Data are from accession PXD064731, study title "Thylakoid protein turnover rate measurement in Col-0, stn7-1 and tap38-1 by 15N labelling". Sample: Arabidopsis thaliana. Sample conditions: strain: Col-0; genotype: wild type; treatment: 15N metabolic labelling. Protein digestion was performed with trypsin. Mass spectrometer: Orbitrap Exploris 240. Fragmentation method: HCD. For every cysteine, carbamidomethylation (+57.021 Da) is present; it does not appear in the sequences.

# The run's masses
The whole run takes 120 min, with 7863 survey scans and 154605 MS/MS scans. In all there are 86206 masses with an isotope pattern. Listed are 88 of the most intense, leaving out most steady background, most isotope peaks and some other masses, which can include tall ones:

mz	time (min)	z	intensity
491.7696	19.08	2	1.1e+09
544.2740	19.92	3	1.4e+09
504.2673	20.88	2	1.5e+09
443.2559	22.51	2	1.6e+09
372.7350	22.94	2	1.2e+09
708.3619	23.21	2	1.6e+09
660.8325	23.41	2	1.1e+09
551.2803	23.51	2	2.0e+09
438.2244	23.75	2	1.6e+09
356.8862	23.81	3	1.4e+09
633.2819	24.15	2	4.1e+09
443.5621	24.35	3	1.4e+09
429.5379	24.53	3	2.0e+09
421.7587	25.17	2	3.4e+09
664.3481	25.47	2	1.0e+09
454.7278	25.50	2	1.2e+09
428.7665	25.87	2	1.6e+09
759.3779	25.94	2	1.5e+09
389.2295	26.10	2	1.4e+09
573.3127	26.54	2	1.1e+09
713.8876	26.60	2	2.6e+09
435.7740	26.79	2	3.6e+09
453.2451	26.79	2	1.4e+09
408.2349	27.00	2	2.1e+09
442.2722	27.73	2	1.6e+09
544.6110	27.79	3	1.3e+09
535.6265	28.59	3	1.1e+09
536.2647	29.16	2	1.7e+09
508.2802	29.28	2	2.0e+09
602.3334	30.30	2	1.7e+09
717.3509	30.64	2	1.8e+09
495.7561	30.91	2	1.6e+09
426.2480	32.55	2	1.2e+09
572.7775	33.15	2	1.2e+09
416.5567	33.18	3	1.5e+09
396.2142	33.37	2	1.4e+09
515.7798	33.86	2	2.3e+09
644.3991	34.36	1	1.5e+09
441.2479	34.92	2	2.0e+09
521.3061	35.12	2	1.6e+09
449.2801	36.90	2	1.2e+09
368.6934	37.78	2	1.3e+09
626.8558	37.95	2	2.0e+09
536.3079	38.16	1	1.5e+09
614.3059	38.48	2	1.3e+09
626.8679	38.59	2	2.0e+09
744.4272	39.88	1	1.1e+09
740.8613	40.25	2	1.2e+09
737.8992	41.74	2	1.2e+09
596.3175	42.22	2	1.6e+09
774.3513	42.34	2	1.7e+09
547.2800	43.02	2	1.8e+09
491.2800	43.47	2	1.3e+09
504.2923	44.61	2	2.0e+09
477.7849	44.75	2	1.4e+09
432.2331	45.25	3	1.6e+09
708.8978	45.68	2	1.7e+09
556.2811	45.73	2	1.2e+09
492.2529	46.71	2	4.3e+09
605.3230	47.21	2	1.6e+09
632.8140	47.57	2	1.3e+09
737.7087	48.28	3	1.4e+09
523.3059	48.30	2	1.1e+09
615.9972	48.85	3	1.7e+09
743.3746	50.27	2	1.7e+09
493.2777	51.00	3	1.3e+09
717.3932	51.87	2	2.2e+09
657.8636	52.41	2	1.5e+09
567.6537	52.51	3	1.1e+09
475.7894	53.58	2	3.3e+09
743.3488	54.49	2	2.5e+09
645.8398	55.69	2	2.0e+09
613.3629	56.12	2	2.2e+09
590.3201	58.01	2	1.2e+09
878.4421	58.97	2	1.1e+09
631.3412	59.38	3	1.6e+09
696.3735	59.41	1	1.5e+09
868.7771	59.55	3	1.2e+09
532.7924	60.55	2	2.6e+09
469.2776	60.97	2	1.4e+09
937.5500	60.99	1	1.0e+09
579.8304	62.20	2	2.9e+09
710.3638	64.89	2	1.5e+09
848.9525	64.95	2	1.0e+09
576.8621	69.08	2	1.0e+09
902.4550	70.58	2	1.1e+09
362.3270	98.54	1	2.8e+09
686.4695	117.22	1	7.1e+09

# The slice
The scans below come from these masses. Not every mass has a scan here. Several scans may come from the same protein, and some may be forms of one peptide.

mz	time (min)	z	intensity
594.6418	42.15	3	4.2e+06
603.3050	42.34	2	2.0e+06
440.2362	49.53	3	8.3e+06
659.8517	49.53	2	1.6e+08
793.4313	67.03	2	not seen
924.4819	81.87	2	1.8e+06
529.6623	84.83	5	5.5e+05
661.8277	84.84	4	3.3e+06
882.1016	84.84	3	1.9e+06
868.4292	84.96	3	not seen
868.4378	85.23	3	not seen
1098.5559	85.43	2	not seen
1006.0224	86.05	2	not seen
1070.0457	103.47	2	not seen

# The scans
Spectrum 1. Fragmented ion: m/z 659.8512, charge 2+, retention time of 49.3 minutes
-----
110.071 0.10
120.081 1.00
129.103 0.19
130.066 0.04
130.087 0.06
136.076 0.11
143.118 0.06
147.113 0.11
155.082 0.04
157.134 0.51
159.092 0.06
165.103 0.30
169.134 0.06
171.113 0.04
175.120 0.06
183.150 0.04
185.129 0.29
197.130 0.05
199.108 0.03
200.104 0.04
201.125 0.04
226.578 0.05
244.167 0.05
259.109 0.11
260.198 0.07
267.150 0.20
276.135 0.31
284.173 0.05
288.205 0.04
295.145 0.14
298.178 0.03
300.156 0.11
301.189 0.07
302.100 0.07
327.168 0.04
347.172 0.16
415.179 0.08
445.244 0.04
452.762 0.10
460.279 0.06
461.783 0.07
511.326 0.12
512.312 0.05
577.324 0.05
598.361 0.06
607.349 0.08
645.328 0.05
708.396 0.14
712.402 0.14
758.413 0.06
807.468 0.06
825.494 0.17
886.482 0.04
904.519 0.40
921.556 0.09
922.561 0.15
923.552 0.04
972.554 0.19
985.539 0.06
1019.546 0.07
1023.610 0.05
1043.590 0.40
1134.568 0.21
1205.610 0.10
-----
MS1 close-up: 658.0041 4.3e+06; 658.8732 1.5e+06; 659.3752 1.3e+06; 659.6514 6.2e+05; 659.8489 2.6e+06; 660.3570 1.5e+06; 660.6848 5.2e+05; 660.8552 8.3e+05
ID: LADDPVTFAELK - firm
Protein: Chlorophyll a-b binding protein 3, chloroplastic (LHCB3, Q9S7M0)
Assignments: 120.08 Imm-F; 157.13 a2; 904.52 y8; 185.13 b2; 1134.57 y10; 129.10 y1-H2O; 708.40 y6; 300.16 b3; 147.11 y1; 1205.61 y11; 452.76 y8^2+; 415.18 b4; 607.35 y5; 260.20 y2; 1019.55 y9; 302.10 ADD internal; 130.09 y1-NH3; 169.13 PV-CO internal; 460.28 y4; 807.47 y7; 645.33 PVTFAE internal; 197.13 PV internal; 445.24 PVTF internal; 201.13 VT internal; 298.18 PVT internal

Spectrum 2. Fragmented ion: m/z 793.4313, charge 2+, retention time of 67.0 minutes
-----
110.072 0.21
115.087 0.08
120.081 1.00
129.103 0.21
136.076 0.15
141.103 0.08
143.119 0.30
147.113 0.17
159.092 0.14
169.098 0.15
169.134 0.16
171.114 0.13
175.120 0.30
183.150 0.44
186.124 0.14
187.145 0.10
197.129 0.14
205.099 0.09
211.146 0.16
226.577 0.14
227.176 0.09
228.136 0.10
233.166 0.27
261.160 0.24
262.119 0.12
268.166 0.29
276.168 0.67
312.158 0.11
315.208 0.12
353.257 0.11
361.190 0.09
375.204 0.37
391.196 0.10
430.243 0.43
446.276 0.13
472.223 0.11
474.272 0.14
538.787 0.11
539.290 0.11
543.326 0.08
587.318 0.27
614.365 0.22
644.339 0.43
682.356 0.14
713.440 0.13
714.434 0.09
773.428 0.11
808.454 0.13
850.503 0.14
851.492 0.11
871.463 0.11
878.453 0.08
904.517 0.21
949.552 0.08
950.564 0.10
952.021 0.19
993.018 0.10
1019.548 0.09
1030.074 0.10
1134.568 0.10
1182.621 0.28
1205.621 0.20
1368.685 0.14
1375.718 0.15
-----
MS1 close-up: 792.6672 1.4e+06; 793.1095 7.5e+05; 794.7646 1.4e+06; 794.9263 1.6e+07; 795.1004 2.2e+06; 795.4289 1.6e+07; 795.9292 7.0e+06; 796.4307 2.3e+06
Compared with scan 1, this peptide measures about 267.16 Da heavier. Shared peaks include scan 1's y1, y8, y9, y10 and y11.
ID: PLGLADDPVTFAELK - firm
Protein: Chlorophyll a-b binding protein 3, chloroplastic (LHCB3, Q9S7M0)
Assignments: 120.08 Imm-F; 183.15 a2; 268.17 b3; 904.52 y8; 129.10 y1-H2O; 1205.62 y11; 147.11 y1; 211.15 b2; 1375.72 y13; 312.16 DPV internal; 1134.57 y10; 1019.55 y9; 878.45 b9

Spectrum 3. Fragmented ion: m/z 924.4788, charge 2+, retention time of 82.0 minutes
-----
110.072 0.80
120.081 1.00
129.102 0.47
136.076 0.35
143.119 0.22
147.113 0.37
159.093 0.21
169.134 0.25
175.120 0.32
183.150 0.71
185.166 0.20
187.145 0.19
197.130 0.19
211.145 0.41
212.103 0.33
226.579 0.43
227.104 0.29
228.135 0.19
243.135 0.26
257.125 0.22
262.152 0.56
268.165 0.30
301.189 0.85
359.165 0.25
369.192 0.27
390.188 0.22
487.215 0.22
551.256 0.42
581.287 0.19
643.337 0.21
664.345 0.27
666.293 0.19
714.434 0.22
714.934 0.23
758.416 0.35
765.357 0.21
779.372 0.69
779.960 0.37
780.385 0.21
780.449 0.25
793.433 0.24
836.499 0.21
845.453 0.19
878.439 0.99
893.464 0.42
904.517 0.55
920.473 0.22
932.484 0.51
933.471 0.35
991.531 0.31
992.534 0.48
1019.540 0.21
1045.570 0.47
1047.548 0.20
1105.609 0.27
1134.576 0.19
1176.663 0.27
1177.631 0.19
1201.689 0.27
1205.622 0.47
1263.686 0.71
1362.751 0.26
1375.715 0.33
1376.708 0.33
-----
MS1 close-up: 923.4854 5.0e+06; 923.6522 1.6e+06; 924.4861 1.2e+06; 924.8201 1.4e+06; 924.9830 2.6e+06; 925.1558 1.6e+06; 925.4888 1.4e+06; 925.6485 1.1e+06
Compared with scan 2, this peptide measures about 262.10 Da heavier. Recurring here: scan 2's y1, y8, y9, y10, y11 and y13.
ID: FDPLGLADDPVTFAELK - good
Protein: Chlorophyll a-b binding protein 3, chloroplastic (LHCB3, Q9S7M0)
Assignments: 120.08 Imm-F; 904.52 y8; 1205.62 y11; 129.10 y1-H2O; 147.11 y1; 1376.71 y13 isotope; 1375.72 y13; 793.43 y15^2+; 1019.54 y9; 643.34 b6; 1134.58 y10

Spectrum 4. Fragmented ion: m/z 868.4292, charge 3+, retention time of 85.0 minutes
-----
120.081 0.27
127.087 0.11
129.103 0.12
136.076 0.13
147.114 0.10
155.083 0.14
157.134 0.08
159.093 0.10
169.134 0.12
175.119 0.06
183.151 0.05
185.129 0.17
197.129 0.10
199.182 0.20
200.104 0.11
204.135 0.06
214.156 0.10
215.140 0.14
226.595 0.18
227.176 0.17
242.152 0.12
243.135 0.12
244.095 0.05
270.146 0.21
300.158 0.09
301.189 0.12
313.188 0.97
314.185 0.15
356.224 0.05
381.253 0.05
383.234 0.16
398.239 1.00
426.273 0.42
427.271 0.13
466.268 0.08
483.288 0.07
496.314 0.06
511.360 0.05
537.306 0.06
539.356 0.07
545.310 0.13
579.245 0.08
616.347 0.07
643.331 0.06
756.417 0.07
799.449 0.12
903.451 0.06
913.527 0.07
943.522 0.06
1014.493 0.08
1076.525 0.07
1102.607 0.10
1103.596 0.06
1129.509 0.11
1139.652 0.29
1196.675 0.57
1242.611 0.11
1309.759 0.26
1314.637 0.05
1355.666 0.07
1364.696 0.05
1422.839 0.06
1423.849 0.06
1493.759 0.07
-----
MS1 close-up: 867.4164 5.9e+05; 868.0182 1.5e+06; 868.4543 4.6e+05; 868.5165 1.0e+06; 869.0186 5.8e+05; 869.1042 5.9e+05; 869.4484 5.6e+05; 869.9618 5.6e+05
ID: GPLENLLDHLDNPVAN(-nh3)NAWAFATK - speculative; or GPLENLLDHLDNPVANN(-nh3)AWAFATK - speculative; or GPLENLLDHLDN(-nh3)PVANNAWAFATK - speculative
These differ only in where the modification sits.
Protein: Chlorophyll a-b binding protein 3, chloroplastic (LHCB3, Q9S7M0), if the peptide is right
Assignments for the leading candidate: 120.08 Imm-F; 155.08 b2; 301.19 y3-H2O; 129.10 y1-H2O; 127.09 a2; 147.11 y1; 1102.61 b10; 159.09 Imm-W; 466.27 y4; 1076.53 y10; 537.31 y5; 1314.64 b12-NH3

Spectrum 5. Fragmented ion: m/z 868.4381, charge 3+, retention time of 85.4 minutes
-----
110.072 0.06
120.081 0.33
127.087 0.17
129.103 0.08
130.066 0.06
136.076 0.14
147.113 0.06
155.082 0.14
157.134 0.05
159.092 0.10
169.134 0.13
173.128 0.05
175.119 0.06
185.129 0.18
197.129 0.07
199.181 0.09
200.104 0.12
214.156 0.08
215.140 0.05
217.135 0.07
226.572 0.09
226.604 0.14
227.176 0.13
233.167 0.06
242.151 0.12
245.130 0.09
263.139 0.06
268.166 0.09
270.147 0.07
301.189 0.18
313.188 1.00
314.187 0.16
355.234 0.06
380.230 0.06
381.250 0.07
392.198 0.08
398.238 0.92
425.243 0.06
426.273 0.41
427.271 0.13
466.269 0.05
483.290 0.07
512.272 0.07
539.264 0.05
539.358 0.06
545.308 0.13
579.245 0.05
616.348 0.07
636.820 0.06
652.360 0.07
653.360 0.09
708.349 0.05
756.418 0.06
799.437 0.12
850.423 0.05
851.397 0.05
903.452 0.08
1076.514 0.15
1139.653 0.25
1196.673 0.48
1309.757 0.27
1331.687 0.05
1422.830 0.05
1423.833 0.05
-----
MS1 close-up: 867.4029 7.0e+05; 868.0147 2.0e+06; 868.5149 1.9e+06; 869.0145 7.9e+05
ID: GPLENLLDHLDNPVAN(-nh3)NAWAFATK - speculative; or GPLENLLDHLDNPVANN(-nh3)AWAFATK - speculative
These differ only in where the modification sits.
Protein: Chlorophyll a-b binding protein 3, chloroplastic (LHCB3, Q9S7M0), if the peptide is right
Assignments for the leading candidate: 120.08 Imm-F; 301.19 y3-H2O; 127.09 a2; 1076.51 y10; 155.08 b2; 159.09 Imm-W; 268.17 b3; 129.10 y1-H2O; 636.82 y12^2+; 147.11 y1; 110.07 Imm-H; 466.27 y4

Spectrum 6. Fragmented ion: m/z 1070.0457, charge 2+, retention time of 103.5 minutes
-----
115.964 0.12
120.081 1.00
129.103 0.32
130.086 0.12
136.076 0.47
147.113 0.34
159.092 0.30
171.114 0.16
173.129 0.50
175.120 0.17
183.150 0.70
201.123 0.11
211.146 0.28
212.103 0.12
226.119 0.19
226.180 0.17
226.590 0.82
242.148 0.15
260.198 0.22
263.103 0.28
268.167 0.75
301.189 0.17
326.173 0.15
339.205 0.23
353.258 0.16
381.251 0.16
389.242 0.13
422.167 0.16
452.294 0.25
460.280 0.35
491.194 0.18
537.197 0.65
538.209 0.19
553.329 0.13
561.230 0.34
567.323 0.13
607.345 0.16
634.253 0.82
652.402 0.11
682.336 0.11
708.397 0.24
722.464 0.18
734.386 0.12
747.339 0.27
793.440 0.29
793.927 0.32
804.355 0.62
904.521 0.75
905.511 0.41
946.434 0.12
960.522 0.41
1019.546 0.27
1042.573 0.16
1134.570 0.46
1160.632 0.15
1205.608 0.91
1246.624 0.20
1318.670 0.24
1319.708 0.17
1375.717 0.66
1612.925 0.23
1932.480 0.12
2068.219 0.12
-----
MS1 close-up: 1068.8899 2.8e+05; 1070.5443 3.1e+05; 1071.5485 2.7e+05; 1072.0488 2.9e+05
Against scan 3, this peptide measures about 291.13 Da heavier. The peaks in common include scan 3's y1, y8, y9, y10, y11, y13 and y15^2+.
ID: QYFDPLGLADDPVTFAELK - firm
Protein: Chlorophyll a-b binding protein 3, chloroplastic (LHCB3, Q9S7M0)
Assignments: 120.08 Imm-F; 1205.61 y11; 634.25 b5-NH3; 268.17 PLG internal; 904.52 y8; 183.15 PL-CO internal; 1375.72 y13; 537.20 b4-NH3; 804.36 b7-NH3; 173.13 VT-CO internal; 136.08 Imm-Y; 1134.57 y10; 460.28 y4; 147.11 y1; 129.10 y1-H2O; 793.44 y15^2+; 263.10 FD internal; 211.15 PL internal; 747.34 b6-NH3; 1019.55 y9; 708.40 y6; 260.20 y2; 422.17 b3-NH3; 607.35 y5; 381.25 PLGL internal; 171.11 LG internal; 326.17 DPL internal; 389.24 y3; 130.09 y1-NH3; 201.12 VT internal

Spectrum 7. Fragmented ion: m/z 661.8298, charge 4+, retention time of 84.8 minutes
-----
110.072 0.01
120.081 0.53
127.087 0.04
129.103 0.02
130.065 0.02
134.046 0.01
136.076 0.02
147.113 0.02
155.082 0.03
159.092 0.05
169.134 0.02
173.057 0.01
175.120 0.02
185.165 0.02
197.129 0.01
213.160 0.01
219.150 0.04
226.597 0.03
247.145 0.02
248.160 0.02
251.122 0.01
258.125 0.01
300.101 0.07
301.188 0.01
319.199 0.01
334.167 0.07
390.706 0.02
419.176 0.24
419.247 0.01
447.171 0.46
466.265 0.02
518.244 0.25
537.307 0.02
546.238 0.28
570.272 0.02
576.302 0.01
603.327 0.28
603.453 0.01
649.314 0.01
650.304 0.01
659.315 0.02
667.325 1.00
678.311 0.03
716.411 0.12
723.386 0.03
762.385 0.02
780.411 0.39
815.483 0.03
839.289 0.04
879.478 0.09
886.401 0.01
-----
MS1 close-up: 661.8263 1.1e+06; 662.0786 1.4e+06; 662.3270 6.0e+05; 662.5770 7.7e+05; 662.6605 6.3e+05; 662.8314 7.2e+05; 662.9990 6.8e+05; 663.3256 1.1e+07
ID: GPLENLLDHLDNPVANNAWAFATK with an aluminium ion in place of three protons (+23.958 Da) (unlocalised) - tentative
Protein: Chlorophyll a-b binding protein 3, chloroplastic (LHCB3, Q9S7M0), if the peptide is right
Assignments: 120.08 Imm-F; 159.09 Imm-W; 127.09 a2; 678.31 b12^2+; 155.08 b2; 723.39 y6; 537.31 y5; 129.10 y1-H2O; 248.16 y2; 147.11 y1; 466.27 y4; 301.19 y3-H2O; 110.07 Imm-H; 319.20 y3

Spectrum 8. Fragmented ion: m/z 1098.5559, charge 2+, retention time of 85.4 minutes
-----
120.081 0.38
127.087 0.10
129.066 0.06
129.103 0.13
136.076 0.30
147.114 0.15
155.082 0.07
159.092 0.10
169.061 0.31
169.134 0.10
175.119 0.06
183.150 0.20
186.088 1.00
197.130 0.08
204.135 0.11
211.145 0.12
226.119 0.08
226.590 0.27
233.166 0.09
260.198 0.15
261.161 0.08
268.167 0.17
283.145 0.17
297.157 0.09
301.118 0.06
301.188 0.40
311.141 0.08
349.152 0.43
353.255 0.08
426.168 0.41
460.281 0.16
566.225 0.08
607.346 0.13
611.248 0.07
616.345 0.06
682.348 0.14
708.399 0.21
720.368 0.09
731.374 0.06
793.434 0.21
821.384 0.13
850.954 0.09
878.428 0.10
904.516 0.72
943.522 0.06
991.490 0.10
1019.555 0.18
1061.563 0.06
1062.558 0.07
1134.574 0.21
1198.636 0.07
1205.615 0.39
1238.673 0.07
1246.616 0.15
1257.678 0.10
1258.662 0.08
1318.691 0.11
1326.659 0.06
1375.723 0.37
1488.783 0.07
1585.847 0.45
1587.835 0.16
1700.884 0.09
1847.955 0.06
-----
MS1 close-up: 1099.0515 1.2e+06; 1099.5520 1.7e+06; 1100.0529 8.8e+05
Compared with scan 6, this peptide measures about 57.02 Da heavier. Shared peaks include that scan's y5, y6, y8, y9, y10, y11, y13 and y15^2+.
ID: GQYFDPLGLADDPVTFAELK - firm
Protein: Chlorophyll a-b binding protein 3, chloroplastic (LHCB3, Q9S7M0)
Assignments: 186.09 b2; 904.52 y8; 1585.85 y15; 349.15 b3; 426.17 YFD internal; 1205.62 y11; 120.08 Imm-F; 1375.72 y13; 169.06 b2-NH3; 136.08 Imm-Y; 1134.57 y10; 708.40 y6; 793.43 y15^2+; 183.15 PL-CO internal; 1019.56 y9; 268.17 PLG internal; 283.15 YF-CO internal; 460.28 y4; 260.20 y2; 147.11 y1; 129.10 y1-H2O; 607.35 y5; 821.38 b7; 211.15 PL internal; 1318.69 y12; 169.13 PV-CO internal; 991.49 b9; 850.95 y16^2+; 1700.88 y16; 197.13 PV internal; 311.14 YF internal; 1488.78 y14; 611.25 b5; 1847.96 y17

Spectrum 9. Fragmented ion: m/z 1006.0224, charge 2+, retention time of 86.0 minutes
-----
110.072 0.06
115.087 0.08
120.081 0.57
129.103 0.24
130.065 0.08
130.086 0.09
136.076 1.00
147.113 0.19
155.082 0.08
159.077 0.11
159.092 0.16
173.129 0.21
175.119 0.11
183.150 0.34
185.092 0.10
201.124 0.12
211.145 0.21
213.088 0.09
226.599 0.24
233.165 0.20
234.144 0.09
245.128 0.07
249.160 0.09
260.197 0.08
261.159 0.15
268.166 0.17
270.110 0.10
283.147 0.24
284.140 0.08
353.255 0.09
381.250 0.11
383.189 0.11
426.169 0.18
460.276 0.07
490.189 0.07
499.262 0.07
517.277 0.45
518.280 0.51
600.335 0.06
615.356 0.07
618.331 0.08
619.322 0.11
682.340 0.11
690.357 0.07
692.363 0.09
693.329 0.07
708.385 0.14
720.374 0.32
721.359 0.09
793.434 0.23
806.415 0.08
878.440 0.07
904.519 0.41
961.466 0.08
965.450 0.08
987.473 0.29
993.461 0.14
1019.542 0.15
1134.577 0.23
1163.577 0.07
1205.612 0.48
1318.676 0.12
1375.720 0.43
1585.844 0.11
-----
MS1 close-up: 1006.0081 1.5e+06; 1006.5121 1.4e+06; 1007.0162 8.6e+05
Compared with scan 6, the neutral mass is about 128.05 Da lighter. The peaks in common include that scan's y4, y6, y8, y9, y10, y11, y13 and y15^2+.
ID: YFDPLGLADDPVTFAELK - good
Protein: Chlorophyll a-b binding protein 3, chloroplastic (LHCB3, Q9S7M0)
Assignments: 136.08 Imm-Y; 120.08 Imm-F; 1205.61 y11; 1375.72 y13; 904.52 y8; 183.15 PL-CO internal; 129.10 y1-H2O; 283.15 a2; 1134.58 y10; 793.43 y15^2+; 211.15 PL internal; 173.13 VT-CO internal; 147.11 y1; 426.17 b3; 268.17 PLG internal; 1019.54 y9; 708.39 y6; 1318.68 y12; 201.12 VT internal; 1585.84 y15; 381.25 PLGL internal; 185.09 DP-CO internal; 213.09 DP internal; 130.09 y1-NH3; 806.42 b7; 260.20 y2; 693.33 b6; 460.28 y4

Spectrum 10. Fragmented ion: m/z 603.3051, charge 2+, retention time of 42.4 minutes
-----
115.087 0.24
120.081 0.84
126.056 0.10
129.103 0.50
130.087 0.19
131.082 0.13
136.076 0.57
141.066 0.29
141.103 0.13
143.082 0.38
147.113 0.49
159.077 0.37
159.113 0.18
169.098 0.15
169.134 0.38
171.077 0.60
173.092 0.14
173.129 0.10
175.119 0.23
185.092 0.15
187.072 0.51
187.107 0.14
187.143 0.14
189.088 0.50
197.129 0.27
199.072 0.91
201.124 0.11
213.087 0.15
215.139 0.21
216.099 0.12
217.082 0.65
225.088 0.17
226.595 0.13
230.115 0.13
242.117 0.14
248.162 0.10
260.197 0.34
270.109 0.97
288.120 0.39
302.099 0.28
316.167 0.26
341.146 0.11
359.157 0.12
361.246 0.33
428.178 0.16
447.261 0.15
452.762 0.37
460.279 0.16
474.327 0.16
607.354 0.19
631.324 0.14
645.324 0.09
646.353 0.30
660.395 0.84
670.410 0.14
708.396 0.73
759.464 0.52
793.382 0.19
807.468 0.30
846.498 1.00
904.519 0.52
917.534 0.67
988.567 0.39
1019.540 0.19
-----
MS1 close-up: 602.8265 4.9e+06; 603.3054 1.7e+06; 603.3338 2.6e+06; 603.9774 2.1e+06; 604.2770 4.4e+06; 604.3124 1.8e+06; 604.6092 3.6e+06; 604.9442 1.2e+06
Relative to scan 1, this peptide measures about 113.09 Da lighter. Shared peaks include scan 1's y2, y4, y5, y6, y7, y8, y8^2+ and y9.
ID: ADDPVTFAELK - firm
Protein: Chlorophyll a-b binding protein 3, chloroplastic (LHCB3, Q9S7M0)
Assignments: 120.08 Imm-F; 708.40 y6; 904.52 y8; 187.07 b2; 129.10 y1-H2O; 147.11 y1; 452.76 y8^2+; 159.08 a2; 260.20 y2; 807.47 y7; 302.10 b3; 1019.54 y9; 607.35 y5; 130.09 y1-NH3; 460.28 y4; 645.32 PVTFAE internal

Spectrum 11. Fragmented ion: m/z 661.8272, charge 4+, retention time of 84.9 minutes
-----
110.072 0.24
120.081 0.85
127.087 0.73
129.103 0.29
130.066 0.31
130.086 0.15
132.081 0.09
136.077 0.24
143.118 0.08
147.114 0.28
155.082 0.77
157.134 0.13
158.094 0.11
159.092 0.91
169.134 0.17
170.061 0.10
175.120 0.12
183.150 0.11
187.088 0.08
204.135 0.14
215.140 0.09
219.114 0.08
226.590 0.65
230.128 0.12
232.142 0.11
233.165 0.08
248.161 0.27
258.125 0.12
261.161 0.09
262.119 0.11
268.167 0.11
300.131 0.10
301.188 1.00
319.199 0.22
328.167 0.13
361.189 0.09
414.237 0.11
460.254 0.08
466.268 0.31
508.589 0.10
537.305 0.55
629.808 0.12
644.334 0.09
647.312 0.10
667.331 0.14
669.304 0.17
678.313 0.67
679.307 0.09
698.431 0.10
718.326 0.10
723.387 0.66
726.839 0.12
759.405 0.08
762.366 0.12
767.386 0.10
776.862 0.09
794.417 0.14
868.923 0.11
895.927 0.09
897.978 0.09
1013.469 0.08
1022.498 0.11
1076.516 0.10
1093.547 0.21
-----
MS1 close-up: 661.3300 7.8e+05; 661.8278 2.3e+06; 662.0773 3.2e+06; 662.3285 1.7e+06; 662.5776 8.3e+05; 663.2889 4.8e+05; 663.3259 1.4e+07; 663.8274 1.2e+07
ID: GPLENLLDHLDNPVANNAWAFATK + an aluminium ion in place of three protons (+23.958 Da) (site open) - good
Protein: Chlorophyll a-b binding protein 3, chloroplastic (LHCB3, Q9S7M0)
Assignments: 301.19 y3-H2O; 159.09 Imm-W; 120.08 Imm-F; 155.08 b2; 127.09 a2; 678.31 b12^2+; 723.39 y6; 537.31 y5; 466.27 y4; 129.10 y1-H2O; 147.11 y1; 248.16 y2; 110.07 Imm-H; 319.20 y3; 1093.55 y10; 669.30 b12-H2O^2+; 130.09 y1-NH3; 794.42 y7; 726.84 b13^2+; 230.13 AW-CO internal; 258.13 AW internal; 268.17 b3; 868.92 b16^2+; 1022.50 y9; 718.33 b13-NH3^2+; 1076.52 y10-NH3; 300.13 ANN internal; 1013.47 b9; 219.11 AF internal

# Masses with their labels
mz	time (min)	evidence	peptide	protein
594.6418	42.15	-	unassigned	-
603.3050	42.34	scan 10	ADDPVTFAELK	LHCB3
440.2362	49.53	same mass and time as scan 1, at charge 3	LADDPVTFAELK	LHCB3
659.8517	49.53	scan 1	LADDPVTFAELK	LHCB3
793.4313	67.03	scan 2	PLGLADDPVTFAELK	LHCB3
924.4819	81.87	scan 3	FDPLGLADDPVTFAELK	LHCB3
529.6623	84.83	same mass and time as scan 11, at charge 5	GPLENLLDHLDNPVANNAWAFATK with an aluminium ion in place of three protons (+23.958 Da); the site is not settled	LHCB3
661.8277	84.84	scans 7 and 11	GPLENLLDHLDNPVANNAWAFATK with an aluminium ion in place of three protons (+23.958 Da); the site is not settled	LHCB3
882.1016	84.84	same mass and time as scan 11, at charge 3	GPLENLLDHLDNPVANNAWAFATK with an aluminium ion in place of three protons (+23.958 Da); the site is not settled	LHCB3
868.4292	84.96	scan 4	GPLENLLDHLDNPVAN(-nh3)NAWAFATK (only a guess)	LHCB3, if the peptide is right
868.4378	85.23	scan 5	GPLENLLDHLDNPVAN(-nh3)NAWAFATK (only a guess)	LHCB3, if the peptide is right
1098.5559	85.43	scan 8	GQYFDPLGLADDPVTFAELK	LHCB3
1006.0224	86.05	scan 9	YFDPLGLADDPVTFAELK	LHCB3
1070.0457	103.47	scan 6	QYFDPLGLADDPVTFAELK	LHCB3

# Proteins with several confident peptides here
- Scans 1, 2, 3, 6, 8, 9, 10 and 11: 8 peptides of Chlorophyll a-b binding protein 3, chloroplastic (LHCB3, Q9S7M0). These scans cover residues 191-210 and 237-260 of its 265 residues. Scans 4, 5 and 7 may belong here too.